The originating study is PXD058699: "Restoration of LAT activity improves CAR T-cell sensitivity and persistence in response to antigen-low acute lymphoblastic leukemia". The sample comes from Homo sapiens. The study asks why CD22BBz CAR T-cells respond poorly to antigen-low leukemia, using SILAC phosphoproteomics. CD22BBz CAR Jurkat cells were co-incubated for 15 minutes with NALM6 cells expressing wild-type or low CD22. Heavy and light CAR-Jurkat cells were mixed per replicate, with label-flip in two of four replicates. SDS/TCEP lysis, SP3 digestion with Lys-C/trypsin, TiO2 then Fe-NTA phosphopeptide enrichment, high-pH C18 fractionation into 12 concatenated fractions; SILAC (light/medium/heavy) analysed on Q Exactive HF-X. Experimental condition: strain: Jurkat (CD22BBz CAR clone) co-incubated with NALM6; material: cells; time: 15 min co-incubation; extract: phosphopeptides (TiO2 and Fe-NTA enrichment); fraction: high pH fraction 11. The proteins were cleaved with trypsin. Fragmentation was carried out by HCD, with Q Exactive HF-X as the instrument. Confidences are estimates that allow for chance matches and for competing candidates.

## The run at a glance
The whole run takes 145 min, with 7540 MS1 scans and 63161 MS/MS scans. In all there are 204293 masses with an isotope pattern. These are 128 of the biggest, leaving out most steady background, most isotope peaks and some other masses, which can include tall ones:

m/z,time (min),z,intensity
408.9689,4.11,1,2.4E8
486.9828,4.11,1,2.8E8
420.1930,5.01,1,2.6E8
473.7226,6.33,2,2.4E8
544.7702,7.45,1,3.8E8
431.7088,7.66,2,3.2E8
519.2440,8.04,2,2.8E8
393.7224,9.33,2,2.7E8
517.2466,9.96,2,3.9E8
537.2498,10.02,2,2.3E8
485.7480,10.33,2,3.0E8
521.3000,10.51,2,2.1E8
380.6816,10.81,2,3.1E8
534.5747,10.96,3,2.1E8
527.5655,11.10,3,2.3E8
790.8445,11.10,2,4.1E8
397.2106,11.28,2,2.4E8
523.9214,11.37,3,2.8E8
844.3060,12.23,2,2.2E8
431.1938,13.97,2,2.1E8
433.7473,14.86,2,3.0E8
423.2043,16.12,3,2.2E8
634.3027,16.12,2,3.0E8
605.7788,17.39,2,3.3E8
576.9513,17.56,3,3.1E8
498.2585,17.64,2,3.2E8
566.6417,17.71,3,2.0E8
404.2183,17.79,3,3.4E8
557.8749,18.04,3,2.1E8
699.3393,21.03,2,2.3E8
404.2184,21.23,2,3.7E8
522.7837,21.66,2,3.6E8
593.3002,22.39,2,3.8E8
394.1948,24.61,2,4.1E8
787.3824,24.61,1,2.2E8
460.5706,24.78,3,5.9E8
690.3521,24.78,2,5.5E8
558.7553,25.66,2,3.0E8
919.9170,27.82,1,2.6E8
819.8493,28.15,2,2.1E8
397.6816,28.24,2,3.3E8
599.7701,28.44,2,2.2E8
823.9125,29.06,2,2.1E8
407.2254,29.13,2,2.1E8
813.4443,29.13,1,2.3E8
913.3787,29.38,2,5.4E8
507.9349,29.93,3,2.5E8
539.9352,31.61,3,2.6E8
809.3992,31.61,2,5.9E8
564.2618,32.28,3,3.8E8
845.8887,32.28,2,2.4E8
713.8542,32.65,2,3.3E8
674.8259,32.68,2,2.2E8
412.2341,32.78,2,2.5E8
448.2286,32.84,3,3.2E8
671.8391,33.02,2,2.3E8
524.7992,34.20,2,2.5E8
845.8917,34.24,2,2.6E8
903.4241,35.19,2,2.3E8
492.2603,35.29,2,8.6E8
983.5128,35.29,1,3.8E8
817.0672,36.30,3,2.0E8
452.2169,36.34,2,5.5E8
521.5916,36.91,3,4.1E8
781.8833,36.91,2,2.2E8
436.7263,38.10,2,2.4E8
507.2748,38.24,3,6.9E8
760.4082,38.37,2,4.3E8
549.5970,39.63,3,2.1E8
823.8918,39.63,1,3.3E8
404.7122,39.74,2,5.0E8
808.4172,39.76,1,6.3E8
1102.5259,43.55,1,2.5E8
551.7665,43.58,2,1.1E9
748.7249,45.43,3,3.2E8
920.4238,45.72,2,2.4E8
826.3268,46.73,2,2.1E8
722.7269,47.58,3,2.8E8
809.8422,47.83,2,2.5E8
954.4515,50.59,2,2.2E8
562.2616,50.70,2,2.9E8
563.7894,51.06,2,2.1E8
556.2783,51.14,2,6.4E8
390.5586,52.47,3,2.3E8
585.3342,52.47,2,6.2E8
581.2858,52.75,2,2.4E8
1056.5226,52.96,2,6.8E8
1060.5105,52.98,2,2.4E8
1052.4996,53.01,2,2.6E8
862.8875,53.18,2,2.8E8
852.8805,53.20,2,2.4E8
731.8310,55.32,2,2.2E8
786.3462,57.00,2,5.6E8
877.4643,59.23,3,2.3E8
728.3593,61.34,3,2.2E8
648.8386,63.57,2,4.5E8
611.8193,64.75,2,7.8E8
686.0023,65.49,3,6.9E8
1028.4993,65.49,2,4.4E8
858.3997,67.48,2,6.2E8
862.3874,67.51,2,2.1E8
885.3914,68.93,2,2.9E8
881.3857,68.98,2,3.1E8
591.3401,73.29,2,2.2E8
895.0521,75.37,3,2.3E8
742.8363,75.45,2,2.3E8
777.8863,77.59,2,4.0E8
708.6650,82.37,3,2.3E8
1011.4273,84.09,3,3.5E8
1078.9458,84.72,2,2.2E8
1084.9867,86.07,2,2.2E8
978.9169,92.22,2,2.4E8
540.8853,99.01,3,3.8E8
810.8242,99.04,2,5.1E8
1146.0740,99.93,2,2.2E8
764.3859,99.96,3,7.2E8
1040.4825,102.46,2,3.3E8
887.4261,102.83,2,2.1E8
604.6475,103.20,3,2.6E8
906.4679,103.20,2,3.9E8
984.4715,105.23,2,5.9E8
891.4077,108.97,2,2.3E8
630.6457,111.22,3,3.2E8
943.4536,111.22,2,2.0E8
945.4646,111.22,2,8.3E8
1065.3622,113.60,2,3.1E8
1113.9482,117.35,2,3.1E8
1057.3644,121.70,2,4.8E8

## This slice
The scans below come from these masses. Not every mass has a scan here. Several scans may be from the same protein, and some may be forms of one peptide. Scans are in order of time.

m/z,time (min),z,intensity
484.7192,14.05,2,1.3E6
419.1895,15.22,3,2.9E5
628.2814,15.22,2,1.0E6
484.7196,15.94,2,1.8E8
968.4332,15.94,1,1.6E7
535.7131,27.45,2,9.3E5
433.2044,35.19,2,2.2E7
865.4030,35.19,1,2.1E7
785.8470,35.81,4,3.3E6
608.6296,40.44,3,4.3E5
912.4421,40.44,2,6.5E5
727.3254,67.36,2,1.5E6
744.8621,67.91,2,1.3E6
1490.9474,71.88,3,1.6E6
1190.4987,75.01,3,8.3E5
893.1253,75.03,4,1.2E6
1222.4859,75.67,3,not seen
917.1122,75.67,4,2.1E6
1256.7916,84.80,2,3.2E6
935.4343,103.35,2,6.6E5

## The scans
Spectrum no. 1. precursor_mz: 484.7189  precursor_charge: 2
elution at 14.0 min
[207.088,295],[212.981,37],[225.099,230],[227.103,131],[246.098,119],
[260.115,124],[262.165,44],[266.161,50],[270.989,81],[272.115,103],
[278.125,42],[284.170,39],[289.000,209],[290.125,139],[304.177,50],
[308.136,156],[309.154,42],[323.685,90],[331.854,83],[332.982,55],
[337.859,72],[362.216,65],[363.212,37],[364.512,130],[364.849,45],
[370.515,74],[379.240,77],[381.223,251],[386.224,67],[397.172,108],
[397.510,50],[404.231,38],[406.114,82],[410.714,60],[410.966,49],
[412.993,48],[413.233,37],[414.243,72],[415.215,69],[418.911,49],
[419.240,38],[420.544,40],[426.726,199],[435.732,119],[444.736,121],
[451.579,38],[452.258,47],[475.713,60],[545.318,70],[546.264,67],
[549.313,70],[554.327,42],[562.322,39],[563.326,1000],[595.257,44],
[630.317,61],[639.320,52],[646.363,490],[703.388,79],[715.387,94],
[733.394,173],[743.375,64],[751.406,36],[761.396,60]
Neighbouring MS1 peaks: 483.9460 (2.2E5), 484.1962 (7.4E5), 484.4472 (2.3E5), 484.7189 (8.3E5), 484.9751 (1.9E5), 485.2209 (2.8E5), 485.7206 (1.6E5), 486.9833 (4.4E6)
Possible identities: {"HST(ph)PSPTR(+6)": 0.95}
Peak identities: 379.240 = y3 +PTR(+6) | 563.326 = y5 +PS | 225.099 = b2 +HS | 406.114 = b3 +T(ph) | 362.216 = y3-NH3 | 545.318 = y5-H2O | 646.363 = y6-H3PO4 | 323.685 = y6-H3PO4(2+) | 733.394 = y7-H3PO4 | 207.088 = b2-H2O | 308.136 = b3-H3PO4 | 435.732 = precursor-H3PO4(2+) | 475.713 = precursor-H2O(2+)

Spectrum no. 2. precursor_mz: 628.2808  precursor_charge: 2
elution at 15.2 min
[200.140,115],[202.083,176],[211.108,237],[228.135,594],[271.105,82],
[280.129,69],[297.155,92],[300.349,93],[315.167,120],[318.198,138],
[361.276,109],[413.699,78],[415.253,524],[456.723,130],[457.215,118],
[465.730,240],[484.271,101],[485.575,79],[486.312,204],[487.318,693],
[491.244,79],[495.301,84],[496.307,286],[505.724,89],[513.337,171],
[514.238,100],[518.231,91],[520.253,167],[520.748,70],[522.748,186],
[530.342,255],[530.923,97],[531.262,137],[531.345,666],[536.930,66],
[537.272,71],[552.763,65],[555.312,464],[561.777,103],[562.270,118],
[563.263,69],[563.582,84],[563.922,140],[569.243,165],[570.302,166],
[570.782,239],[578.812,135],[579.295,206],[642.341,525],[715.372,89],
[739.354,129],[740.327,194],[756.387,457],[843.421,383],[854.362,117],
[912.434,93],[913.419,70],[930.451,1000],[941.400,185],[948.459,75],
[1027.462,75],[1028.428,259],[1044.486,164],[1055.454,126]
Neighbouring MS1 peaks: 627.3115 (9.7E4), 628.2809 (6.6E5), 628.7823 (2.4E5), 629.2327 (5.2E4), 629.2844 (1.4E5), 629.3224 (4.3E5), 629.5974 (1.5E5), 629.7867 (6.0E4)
Possible identities: {"LNSSNSAS(ph)PHR(+6)": 0.99}
Peak identities: 318.198 = y2 +HR(+6) | 415.253 = y3 +P | 740.327 = y6 +SAS(ph) | 854.362 = y7 +N | 941.400 = y8 +S | 1028.428 = y9 +S | 228.135 = b2 +LN | 315.167 = b3 +S | 484.271 = y4-H3PO4 | 555.312 = y5-H3PO4 | 642.341 = y6-H3PO4 | 756.387 = y7-H3PO4 | 843.421 = y8-H3PO4 | 930.451 = y9-H3PO4 | 465.730 = y9-H3PO4(2+) | 1044.486 = y10-H3PO4 | 522.748 = y10-H3PO4(2+) | 211.108 = b2-NH3 | 297.155 = b3-H2O | 200.140 = a2 | 579.295 = precursor-H3PO4(2+) | 202.083 = int(NS)

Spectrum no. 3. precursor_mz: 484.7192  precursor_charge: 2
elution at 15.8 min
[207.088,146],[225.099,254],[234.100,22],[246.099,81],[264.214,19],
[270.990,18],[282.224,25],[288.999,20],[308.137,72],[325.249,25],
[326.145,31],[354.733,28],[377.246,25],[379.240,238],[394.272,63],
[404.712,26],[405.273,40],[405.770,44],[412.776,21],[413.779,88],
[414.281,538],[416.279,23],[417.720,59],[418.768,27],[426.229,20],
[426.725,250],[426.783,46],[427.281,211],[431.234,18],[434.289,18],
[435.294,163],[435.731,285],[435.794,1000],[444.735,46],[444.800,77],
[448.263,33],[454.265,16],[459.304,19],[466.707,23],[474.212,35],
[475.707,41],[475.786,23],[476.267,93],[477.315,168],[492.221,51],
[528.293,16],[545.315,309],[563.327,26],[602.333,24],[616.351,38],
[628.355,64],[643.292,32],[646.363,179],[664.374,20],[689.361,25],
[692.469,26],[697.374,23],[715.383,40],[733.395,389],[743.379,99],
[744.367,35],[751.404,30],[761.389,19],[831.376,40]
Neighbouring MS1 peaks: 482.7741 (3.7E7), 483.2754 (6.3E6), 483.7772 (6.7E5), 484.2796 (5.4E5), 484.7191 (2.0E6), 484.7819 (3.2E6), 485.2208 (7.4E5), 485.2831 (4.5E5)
Possible identities: {"HSTPS(ph)PTR(+6)": 0.98}
Peak identities: 379.240 = y3 +PTR(+6) | 643.292 = y5 +PS(ph) | 831.376 = y7 +ST | 225.099 = b2 +HS | 326.145 = b3 +T | 448.263 = y4-H3PO4 | 545.315 = y5-H3PO4 | 646.363 = y6-H3PO4 | 733.395 = y7-H3PO4 | 207.088 = b2-H2O | 308.137 = b3-H2O | 492.221 = b5-H3PO4 | 435.731 = precursor-H3PO4(2+)

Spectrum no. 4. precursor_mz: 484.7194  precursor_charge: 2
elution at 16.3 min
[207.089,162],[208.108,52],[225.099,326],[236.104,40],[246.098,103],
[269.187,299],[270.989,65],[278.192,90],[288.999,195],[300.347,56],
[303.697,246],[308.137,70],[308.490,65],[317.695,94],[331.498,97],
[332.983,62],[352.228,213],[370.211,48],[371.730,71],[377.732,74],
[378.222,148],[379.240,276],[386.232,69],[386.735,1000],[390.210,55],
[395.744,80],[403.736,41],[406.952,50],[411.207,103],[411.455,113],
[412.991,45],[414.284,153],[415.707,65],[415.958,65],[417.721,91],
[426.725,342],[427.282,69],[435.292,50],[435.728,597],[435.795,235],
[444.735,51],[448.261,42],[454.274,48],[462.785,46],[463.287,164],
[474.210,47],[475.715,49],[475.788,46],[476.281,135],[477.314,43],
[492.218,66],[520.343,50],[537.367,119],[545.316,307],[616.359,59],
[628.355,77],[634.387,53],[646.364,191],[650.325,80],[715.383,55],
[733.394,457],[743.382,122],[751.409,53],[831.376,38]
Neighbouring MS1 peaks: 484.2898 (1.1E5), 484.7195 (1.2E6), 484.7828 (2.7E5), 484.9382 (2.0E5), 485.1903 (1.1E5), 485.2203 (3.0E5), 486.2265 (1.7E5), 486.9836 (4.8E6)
Same precursor as scan 3 and at about the same time. Recurring here: scan 3's b2, y3 and y7.
Possible identities: {"HSTPS(ph)PTR(+6)": 0.95}
Peak identities: 379.240 = y3 +PTR(+6) | 831.376 = y7 | 225.099 = b2 +HS | 448.261 = y4-H3PO4 | 545.316 = y5-H3PO4 | 646.364 = y6-H3PO4 | 733.394 = y7-H3PO4 | 207.089 = b2-H2O | 308.137 = b3-H2O | 492.218 = b5-H3PO4 | 435.728 = precursor-H3PO4(2+) | 475.715 = precursor-H2O(2+)

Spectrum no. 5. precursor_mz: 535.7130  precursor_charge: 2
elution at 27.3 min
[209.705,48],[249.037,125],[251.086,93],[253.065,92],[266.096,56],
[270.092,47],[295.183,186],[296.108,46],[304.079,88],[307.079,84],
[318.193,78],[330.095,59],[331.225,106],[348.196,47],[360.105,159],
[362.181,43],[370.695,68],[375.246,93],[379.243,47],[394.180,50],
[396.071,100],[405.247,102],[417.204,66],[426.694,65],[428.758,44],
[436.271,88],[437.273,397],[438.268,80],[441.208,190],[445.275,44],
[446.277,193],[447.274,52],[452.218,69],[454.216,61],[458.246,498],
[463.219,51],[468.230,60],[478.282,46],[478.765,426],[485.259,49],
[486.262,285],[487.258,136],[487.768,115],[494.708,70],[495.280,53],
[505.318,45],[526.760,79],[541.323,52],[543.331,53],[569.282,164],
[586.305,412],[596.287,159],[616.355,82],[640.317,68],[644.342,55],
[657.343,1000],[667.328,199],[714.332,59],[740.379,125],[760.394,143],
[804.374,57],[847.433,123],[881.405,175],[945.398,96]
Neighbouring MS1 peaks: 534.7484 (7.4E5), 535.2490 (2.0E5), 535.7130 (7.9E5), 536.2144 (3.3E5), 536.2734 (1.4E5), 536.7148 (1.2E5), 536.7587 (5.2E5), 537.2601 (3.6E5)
Possible identities: {"MS(ph)DAQGSYK(+4)": 0.45, "anything else": 0.55}
Peak identities: 458.246 = y4 | 586.305 = y5 +Q | 657.343 = y6 +A | 569.282 = y5-NH3 | 640.317 = y6-NH3

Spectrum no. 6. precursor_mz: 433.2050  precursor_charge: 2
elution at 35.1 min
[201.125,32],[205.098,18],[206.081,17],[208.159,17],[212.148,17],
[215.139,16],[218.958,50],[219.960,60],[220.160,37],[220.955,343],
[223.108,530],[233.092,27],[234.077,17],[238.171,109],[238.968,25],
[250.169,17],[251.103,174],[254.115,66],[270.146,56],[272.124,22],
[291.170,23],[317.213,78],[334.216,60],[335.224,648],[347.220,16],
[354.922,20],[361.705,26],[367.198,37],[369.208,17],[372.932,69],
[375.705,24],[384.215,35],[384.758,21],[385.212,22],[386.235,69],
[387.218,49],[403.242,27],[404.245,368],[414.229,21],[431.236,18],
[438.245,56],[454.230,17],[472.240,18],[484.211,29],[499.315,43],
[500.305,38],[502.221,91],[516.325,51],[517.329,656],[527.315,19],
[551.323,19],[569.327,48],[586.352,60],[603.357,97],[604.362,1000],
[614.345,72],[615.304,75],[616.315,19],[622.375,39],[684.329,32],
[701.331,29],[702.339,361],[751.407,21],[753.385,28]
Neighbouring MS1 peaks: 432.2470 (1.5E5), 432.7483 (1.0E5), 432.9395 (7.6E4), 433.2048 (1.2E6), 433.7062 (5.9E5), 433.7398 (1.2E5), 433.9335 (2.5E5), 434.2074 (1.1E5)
Possible identities: {"YSLS(ph)PSK(+4)": 0.99}
Peak identities: 238.171 = y2 +SK(+4) | 335.224 = y3 +P | 502.221 = y4 +S(ph) | 615.304 = y5 +L | 702.339 = y6 +S | 251.103 = b2 +YS | 220.160 = y2-H2O | 317.213 = y3-H2O | 404.245 = y4-H3PO4 | 484.211 = y4-H2O | 517.329 = y5-H3PO4 | 604.362 = y6-H3PO4 | 684.329 = y6-H2O | 233.092 = b2-H2O | 223.108 = a2 | 384.215 = precursor-H3PO4(2+) | 201.125 = int(SL)

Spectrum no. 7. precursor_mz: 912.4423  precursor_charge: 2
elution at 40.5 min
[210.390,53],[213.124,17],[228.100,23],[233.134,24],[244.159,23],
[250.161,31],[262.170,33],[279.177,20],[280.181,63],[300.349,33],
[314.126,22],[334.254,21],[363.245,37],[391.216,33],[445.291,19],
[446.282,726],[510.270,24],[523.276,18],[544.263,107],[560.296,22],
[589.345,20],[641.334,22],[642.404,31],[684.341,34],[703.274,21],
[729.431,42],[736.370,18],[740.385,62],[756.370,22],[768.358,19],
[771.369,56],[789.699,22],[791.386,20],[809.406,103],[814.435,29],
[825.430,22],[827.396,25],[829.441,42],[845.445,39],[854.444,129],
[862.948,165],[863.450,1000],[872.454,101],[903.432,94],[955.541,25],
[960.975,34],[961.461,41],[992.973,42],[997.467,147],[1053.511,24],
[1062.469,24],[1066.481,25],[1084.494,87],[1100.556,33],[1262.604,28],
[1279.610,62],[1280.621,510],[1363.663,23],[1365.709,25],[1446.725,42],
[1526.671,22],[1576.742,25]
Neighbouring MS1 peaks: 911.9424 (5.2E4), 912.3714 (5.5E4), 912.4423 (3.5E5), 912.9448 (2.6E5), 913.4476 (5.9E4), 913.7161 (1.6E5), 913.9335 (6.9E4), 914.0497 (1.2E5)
Possible identities: {"SR(+6)LT(ph)PVSPESSSTEEK(+4)": 0.99}
Peak identities: 280.181 = y2 +EK(+4) | 510.270 = y4 +TE | 684.341 = y6 +SS | 771.369 = y7 +S | 997.467 = y9 +PE | 1084.494 = y10 +S | 1280.621 = y12 +PV | 250.161 = b2 +SR(+6) | 363.245 = b3 +L | 544.263 = b4 +T(ph) | 740.385 = b6 +PV | 1053.511 = b9 +SPE | 262.170 = y2-H2O | 391.216 = y3-H2O | 1066.481 = y10-H2O | 1262.604 = y12-H2O | 1363.663 = y13-H3PO4 | 233.134 = b2-NH3 | 446.282 = b4-H3PO4 | 642.404 = b6-H3PO4 | 729.431 = b7-H3PO4 | 809.406 = b7-H2O | 955.541 = b9-H3PO4 | 1446.725 = b14-H3PO4 | 1526.671 = b14-H2O | 863.450 = precursor-H3PO4(2+) | 903.432 = precursor-H2O(2+)

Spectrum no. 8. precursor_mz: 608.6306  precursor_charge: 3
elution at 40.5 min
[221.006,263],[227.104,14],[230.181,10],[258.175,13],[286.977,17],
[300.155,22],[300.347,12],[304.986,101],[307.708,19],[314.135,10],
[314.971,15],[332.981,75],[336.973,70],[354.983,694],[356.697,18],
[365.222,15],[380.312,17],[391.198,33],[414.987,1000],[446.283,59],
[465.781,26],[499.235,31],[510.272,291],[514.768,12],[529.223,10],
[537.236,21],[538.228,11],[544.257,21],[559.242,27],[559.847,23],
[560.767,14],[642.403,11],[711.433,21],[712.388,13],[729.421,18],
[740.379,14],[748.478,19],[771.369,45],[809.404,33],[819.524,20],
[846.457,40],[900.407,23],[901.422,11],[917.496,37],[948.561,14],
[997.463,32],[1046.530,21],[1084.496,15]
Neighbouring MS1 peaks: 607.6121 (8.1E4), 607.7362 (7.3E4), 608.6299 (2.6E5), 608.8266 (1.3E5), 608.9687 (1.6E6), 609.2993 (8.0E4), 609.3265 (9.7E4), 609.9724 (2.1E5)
The same neutral mass as scan 7, at another charge and at about the same time. Recurring here: scan 7's b4, b6, y4, y7, y9 and y10.
Possible identities: {"SR(+6)LT(ph)PVSPESSSTEEK(+4)": 0.55, "S(ph)R(+6)LTPVSPESSSTEEK(+4)": 0.30}
The peaks do not settle the modification site.
Peak identities (top candidate): 510.272 = y4 | 771.369 = y7 +SSS | 900.407 = y8 +E | 997.463 = y9 +P | 499.235 = y9(2+) | 1084.496 = y10 +S | 544.257 = b4 | 740.379 = b6 +PV | 446.283 = b4-H3PO4 | 642.403 = b6-H3PO4 | 809.404 = b7-H2O | 365.222 = b7-H3PO4(2+) | 712.388 = a6

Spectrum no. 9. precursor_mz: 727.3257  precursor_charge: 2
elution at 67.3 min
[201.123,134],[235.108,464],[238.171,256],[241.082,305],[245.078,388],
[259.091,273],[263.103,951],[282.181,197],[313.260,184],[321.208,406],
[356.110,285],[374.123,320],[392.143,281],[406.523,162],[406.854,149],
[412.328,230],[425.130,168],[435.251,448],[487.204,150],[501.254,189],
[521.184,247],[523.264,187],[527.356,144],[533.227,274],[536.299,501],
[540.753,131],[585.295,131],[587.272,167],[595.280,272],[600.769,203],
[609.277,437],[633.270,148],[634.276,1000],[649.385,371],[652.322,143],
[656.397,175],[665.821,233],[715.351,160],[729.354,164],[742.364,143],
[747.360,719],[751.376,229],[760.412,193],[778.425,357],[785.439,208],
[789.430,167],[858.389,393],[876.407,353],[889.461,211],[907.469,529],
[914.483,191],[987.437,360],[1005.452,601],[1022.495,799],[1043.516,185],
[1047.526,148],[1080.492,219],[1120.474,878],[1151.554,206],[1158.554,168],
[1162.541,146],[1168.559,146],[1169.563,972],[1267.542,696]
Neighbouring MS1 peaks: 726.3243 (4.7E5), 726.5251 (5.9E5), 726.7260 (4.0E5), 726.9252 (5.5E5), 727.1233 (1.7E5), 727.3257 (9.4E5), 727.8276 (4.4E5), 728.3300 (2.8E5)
Possible identities: {"SVFDEELTNT(ph)SK(+4)": 0.50, "SVFDEELTNTS(ph)K(+4)": 0.45}
The peaks do not settle the modification site.
Peak identities (top candidate): 238.171 = y2 +SK(+4) | 533.227 = y4 +NT(ph) | 634.276 = y5 +T | 747.360 = y6 +L | 876.407 = y7 +E | 1005.452 = y8 +E | 1120.474 = y9 +D | 1267.542 = y10 +F | 321.208 = y3-H3PO4 | 435.251 = y4-H3PO4 | 536.299 = y5-H3PO4 | 649.385 = y6-H3PO4 | 729.354 = y6-H2O | 778.425 = y7-H3PO4 | 858.389 = y7-H2O | 907.469 = y8-H3PO4 | 987.437 = y8-H2O | 1022.495 = y9-H3PO4 | 1169.563 = y10-H3PO4 | 235.108 = int(FD-CO) | 241.082 = int(EE-H2O) | 245.078 = int(DE) | 259.091 = int(EE) | 263.103 = int(FD) | 356.110 = int(DEE-H2O) | 374.123 = int(DEE) | 392.143 = int(FDE) | 487.204 = int(DEEL)

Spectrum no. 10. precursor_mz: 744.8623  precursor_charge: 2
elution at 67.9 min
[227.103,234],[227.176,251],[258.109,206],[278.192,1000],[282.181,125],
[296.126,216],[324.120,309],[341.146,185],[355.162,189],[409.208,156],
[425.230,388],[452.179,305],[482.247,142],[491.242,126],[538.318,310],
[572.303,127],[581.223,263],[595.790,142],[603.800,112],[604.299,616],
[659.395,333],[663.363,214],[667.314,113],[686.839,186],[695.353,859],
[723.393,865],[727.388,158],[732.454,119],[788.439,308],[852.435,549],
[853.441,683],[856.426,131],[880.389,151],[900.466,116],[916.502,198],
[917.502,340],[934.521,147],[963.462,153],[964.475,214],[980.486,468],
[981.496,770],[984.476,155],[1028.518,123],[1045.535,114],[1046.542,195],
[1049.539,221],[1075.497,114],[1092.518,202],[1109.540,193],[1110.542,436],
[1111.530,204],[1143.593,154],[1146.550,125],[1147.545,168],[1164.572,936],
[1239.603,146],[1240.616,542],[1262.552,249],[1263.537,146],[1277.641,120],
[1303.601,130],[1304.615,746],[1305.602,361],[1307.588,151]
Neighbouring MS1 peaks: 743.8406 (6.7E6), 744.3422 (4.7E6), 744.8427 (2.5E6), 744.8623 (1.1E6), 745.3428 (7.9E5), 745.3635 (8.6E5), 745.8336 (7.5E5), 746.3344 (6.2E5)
Possible identities: {"IIDDSDSNLS(ph)VVK(+4)": 0.30, "ILDDSDSNLS(ph)VVK(+4)": 0.30, "IIDDSDS(ph)NLSVVK(+4)": 0.25, "IIDDS(ph)DSNLSVVK(+4)": 0.05}
Peak identities (top candidate): 1262.552 = y11 | 227.176 = b2 +II | 732.454 = y7-H3PO4 | 934.521 = y9-H3PO4 | 1049.539 = y10-H3PO4 | 1164.572 = y11-H3PO4 | 1277.641 = y12-H3PO4 | 1240.616 = b12-H3PO4

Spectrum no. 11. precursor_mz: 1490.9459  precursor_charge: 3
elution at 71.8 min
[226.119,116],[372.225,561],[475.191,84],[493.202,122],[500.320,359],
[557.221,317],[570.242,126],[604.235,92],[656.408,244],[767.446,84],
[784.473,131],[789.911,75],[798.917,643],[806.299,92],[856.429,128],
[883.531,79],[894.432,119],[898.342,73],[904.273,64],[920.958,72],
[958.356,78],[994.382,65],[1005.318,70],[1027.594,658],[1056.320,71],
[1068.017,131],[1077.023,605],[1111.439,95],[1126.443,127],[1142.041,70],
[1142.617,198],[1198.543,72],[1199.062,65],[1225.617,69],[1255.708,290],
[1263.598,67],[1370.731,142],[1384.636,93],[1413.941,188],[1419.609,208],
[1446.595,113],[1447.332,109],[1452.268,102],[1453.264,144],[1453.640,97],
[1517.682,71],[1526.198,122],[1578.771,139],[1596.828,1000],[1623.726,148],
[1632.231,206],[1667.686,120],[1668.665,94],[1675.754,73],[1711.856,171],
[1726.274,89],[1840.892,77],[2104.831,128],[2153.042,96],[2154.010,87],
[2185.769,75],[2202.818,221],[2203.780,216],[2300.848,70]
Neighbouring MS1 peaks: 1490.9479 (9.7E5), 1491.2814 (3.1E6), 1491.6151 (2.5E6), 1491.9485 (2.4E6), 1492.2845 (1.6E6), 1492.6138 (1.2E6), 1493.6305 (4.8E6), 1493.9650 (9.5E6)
Possible identities: {"EPGS(ph)GTES(ph)DTSPDFHNQENEPSQEDPEDLDGSVQGVKPQK": 0.35, "EPGS(ph)GT(ph)ESDTSPDFHNQENEPSQEDPEDLDGSVQGVKPQK": 0.25, "EPGSGT(ph)ES(ph)DTSPDFHNQENEPSQEDPEDLDGSVQGVKPQK": 0.15, "anything else": 0.25}
The peaks do not settle the modification site.
Peak identities (top candidate): 372.225 = y3 +PQK | 500.320 = y4 +K | 656.408 = y6 +GV | 784.473 = y7 +Q | 883.531 = y8 +V | 1027.594 = y10 +GS | 1142.617 = y11 +D | 1255.708 = y12 +L | 1370.731 = y13 +D | 1596.828 = y15 +PE | 798.917 = y15(2+) | 1711.856 = y16 +D | 856.429 = y16(2+) | 1840.892 = y17 +E | 920.958 = y17(2+) | 2153.042 = y20 +PSQ | 1077.023 = y20(2+) | 1526.198 = y27(2+) | 1632.231 = y29(2+) +PD | 1675.754 = y30(2+) +S | 1726.274 = y31(2+) +T | 767.446 = y7-NH3 | 789.911 = y15-H2O(2+) | 1068.017 = y20-H2O(2+) | 1517.682 = y27-NH3(2+) | 1623.726 = y29-NH3(2+) | 226.119 = int(PQ) | 557.221 = int(PSQED) | 570.242 = int(PEDLD)

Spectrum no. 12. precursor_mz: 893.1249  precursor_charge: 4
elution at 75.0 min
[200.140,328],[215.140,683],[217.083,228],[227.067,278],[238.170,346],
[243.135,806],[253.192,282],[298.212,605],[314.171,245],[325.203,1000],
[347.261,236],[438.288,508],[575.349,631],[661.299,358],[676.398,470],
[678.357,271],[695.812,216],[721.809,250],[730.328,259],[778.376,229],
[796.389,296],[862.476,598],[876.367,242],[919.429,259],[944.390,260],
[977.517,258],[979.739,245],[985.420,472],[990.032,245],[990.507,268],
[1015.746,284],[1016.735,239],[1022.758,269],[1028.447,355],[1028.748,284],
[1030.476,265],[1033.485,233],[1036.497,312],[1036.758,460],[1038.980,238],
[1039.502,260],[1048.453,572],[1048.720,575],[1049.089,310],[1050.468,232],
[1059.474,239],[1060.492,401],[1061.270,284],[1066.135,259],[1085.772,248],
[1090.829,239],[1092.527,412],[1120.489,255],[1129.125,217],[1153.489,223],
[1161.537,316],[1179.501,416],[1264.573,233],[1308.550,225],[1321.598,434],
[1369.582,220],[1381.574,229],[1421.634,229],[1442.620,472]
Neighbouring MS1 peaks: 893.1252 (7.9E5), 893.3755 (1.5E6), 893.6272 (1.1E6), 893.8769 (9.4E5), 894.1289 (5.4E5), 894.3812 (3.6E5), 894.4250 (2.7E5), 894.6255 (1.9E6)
Possible identities: {"IALES(ph)EGR(+6)PEEQMESDNC(cam)SGGDDDWTHLSSK(+4)": 0.55, "IALESEGR(+6)PEEQMESDNC(cam)S(ph)GGDDDWTHLSSK(+4)": 0.15, "IALESEGR(+6)PEEQMES(ph)DNC(cam)SGGDDDWTHLSSK(+4)": 0.15}
The peaks do not settle the modification site.
Peak identities (top candidate): 238.170 = y2 +SK(+4) | 325.203 = y3 +S | 438.288 = y4 +L | 575.349 = y5 +H | 676.398 = y6 +T | 862.476 = y7 +W | 977.517 = y8 +D | 1092.527 = y9 +D | 1264.573 = y11 +GD | 1321.598 = y12 +G | 661.299 = y12(2+) | 1129.125 = y29(3+) | 298.212 = b3 +IAL | 1039.502 = b9 | 944.390 = b16(2+) | 695.812 = y13-H2O(2+) | 314.171 = int(ALE)

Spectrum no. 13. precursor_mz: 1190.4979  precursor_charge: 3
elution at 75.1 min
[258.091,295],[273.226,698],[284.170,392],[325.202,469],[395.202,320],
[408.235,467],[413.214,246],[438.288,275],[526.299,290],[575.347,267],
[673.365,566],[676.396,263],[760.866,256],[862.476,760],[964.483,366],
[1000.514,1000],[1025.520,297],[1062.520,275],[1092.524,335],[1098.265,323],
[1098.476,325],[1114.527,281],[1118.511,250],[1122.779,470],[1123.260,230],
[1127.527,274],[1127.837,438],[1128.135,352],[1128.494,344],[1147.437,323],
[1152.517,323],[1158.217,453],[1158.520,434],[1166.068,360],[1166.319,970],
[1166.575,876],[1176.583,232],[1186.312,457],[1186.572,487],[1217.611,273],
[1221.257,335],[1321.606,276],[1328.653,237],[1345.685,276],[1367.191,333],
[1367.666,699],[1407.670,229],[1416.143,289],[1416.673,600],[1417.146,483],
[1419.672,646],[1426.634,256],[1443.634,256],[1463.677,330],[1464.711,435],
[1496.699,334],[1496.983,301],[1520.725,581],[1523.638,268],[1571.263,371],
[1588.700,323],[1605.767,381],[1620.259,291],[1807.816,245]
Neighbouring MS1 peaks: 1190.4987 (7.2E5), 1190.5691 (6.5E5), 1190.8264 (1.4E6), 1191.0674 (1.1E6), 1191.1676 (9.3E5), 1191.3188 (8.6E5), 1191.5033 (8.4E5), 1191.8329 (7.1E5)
Possible identities: {"IALESEGR(+6)PEEQMESDNC(cam)S(ph)GGDDDWTHLSSK(+4)": 0.85, "IALESEGR(+6)PEEQMES(ph)DNC(cam)SGGDDDWTHLSSK(+4)": 0.05}
The peaks do not settle the modification site.
Peak identities (top candidate): 325.202 = y3 +SSK(+4) | 438.288 = y4 +L | 575.347 = y5 +H | 676.396 = y6 +T | 1092.524 = y9 +DDW | 1321.606 = y12 +GGD | 862.476 = b8 | 1217.611 = b11 +PEE | 1345.685 = b12 +Q | 1605.767 = b14 +ME | 1807.816 = b16 +SD | 1328.653 = b12-NH3 | 1588.700 = b14-NH3

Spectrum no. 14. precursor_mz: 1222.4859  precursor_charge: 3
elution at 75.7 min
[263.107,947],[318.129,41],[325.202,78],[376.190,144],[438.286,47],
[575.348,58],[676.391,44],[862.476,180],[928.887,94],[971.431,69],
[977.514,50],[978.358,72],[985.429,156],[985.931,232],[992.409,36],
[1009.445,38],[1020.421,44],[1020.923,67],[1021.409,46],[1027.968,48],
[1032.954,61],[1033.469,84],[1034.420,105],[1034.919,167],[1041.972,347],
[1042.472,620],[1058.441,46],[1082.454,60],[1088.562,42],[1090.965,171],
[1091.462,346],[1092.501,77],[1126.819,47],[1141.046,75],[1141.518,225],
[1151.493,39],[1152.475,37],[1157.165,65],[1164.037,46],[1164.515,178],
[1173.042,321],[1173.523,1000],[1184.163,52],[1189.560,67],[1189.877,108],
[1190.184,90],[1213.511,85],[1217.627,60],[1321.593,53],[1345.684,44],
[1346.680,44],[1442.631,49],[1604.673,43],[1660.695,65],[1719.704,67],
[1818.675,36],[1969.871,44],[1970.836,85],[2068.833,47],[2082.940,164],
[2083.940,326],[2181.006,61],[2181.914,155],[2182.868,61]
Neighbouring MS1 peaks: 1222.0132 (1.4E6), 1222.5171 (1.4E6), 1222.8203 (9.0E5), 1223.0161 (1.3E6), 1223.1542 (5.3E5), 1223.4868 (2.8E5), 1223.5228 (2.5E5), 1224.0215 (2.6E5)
Against scan 13, this peptide measures about 95.96 Da heavier. Recurring here: that scan's b8, b11, b12, y3, y4, y5, y6 and y12.
Possible identities: {"IALESEGR(+6)PEEQM(ox)ES(ph)DNC(cam)S(ph)GGDDDWTHLSSK(+4)": 0.85, "anything else": 0.15}
Peak identities: 325.202 = y3 +SSK(+4) | 438.286 = y4 +L | 575.348 = y5 +H | 676.391 = y6 +T | 977.514 = y8 +DW | 1321.593 = y12 | 862.476 = b8 | 1088.562 = b10 +PE | 1217.627 = b11 +E | 1345.684 = b12 +Q | 1189.560 = y10-H2O | 1346.680 = b12 iso1

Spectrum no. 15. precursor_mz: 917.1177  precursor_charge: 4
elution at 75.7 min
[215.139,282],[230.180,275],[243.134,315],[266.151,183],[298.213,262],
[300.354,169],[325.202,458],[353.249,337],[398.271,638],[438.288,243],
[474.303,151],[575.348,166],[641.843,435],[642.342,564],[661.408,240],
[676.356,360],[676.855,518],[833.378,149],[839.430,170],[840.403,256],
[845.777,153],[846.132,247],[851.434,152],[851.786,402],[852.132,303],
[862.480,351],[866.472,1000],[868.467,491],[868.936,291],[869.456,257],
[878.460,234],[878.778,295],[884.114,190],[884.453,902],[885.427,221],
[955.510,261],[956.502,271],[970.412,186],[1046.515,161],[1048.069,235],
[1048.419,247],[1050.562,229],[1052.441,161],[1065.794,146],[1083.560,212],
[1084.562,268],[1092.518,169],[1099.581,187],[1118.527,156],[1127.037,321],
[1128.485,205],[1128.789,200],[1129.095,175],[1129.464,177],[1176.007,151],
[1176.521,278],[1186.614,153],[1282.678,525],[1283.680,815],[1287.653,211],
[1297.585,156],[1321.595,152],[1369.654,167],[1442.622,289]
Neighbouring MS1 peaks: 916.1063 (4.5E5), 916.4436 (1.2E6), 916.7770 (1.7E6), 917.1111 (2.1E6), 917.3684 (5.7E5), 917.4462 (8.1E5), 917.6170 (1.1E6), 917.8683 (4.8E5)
Possible identities: {"IALES(ph)EGR(+6)PEEQM(ox)ESDNC(cam)S(ph)GGDDDWTHLSSK(+4)": 0.40, "IALES(ph)EGR(+6)PEEQM(ox)ES(ph)DNC(cam)SGGDDDWTHLSSK(+4)": 0.40, "IALESEGR(+6)PEEQM(ox)ES(ph)DNC(cam)S(ph)GGDDDWTHLSSK(+4)": 0.05}
The peaks do not settle the modification site.
Peak identities (top candidate): 325.202 = y3 +SSK(+4) | 438.288 = y4 +L | 575.348 = y5 +H | 862.480 = y7 +WT | 1092.518 = y9 +DD | 1321.595 = y12 +GGD | 298.213 = b3 +IAL | 1297.585 = b11

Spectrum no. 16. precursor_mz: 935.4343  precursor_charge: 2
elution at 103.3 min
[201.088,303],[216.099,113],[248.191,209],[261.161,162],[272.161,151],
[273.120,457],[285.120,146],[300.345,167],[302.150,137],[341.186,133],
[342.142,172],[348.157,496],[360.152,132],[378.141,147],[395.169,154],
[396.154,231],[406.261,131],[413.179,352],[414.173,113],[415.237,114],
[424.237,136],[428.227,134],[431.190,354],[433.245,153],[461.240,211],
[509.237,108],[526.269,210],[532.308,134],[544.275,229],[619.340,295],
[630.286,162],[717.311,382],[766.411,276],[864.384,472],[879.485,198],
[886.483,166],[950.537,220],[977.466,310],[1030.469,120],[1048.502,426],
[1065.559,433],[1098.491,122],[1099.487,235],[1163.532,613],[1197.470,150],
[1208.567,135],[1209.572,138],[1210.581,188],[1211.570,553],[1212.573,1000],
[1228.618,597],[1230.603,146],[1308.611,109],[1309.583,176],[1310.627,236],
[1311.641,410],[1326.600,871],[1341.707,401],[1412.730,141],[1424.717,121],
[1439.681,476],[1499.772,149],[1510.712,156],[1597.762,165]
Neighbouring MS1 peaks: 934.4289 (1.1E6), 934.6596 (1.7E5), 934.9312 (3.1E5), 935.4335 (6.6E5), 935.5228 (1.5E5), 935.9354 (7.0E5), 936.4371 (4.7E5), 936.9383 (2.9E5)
Possible identities: {"SGQSALYDALFSSQS(ph)PK(+4)": 0.95}
Peak identities: 248.191 = y2 +PK(+4) | 630.286 = y5 +SQS(ph) | 717.311 = y6 +S | 864.384 = y7 +F | 977.466 = y8 +L | 1048.502 = y9 +A | 1163.532 = y10 +D | 1326.600 = y11 +Y | 1439.681 = y12 +L | 1510.712 = y13 +A | 1597.762 = y14 +S | 273.120 = b3 +SGQ | 360.152 = b4 +S | 431.190 = b5 +A | 544.275 = b6 +L | 532.308 = y5-H3PO4 | 619.340 = y6-H3PO4 | 766.411 = y7-H3PO4 | 879.485 = y8-H3PO4 | 950.537 = y9-H3PO4 | 1065.559 = y10-H3PO4 | 1228.618 = y11-H3PO4 | 1341.707 = y12-H3PO4 | 1412.730 = y13-H3PO4 | 1499.772 = y14-H3PO4 | 342.142 = b4-H2O | 413.179 = b5-H2O | 526.269 = b6-H2O | 216.099 = int(QS) | 261.161 = int(LF) | 272.161 = int(SAL)

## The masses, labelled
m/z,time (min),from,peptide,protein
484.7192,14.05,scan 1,HST(ph)PSPTR(+6),RANBP2
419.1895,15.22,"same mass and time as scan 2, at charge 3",LNSSNSAS(ph)PHR(+6),RANBP2
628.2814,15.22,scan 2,LNSSNSAS(ph)PHR(+6),RANBP2
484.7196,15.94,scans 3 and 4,HSTPS(ph)PTR(+6),RANBP2
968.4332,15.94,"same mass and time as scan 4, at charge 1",HSTPS(ph)PTR(+6),RANBP2
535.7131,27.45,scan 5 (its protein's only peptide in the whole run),MS(ph)DAQGSYK(+4) (only a guess),"WWC1, if the peptide is right (rests on one peptide)"
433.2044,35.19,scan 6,YSLS(ph)PSK(+4),RANBP2 (or a close relative)
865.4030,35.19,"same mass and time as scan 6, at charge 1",YSLS(ph)PSK(+4),RANBP2 (or a close relative)
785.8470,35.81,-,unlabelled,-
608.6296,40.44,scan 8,SR(+6)LT(ph)PVSPESSSTEEK(+4) (site uncertain),SQSTM1
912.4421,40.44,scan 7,SR(+6)LT(ph)PVSPESSSTEEK(+4),SQSTM1
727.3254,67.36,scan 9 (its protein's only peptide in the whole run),SVFDEELTNT(ph)SK(+4) (site uncertain),DDX27 (rests on one peptide)
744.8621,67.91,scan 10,IIDDSDSNLS(ph)VVK(+4) (site uncertain),RANBP2 (or a close relative)
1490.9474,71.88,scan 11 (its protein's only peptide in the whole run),EPGS(ph)GTES(ph)DTSPDFHNQENEPSQEDPEDLDGSVQGVKPQK (only a guess),"MEAF6, if the peptide is right (rests on one peptide)"
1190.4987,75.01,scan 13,IALESEGR(+6)PEEQMESDNC(cam)S(ph)GGDDDWTHLSSK(+4) (site uncertain),SQSTM1
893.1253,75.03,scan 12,IALES(ph)EGR(+6)PEEQMESDNC(cam)SGGDDDWTHLSSK(+4) (site uncertain),SQSTM1
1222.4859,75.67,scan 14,IALESEGR(+6)PEEQM(ox)ES(ph)DNC(cam)S(ph)GGDDDWTHLSSK(+4),SQSTM1
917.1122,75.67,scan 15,IALES(ph)EGR(+6)PEEQM(ox)ESDNC(cam)S(ph)GGDDDWTHLSSK(+4) (site uncertain),SQSTM1
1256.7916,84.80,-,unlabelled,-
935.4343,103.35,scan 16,SGQSALYDALFSSQS(ph)PK(+4),RANBP2 (or a close relative)

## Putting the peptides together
- Scans 1, 2, 3, 4, 6, 10 and 16: 5 peptides of E3 SUMO-protein ligase RanBP2 (RANBP2, P49792). These scans cover residues 380-396, 721-733, 777-791 and 830-840 of its 3224 residues. 3 of the peptides could also come from a close relative.
- Scans 7, 8, 12, 13, 14 and 15: 2 peptides of Sequestosome-1 (SQSTM1, Q13501). These scans cover residues 266-281 and 314-344 of its 440 residues.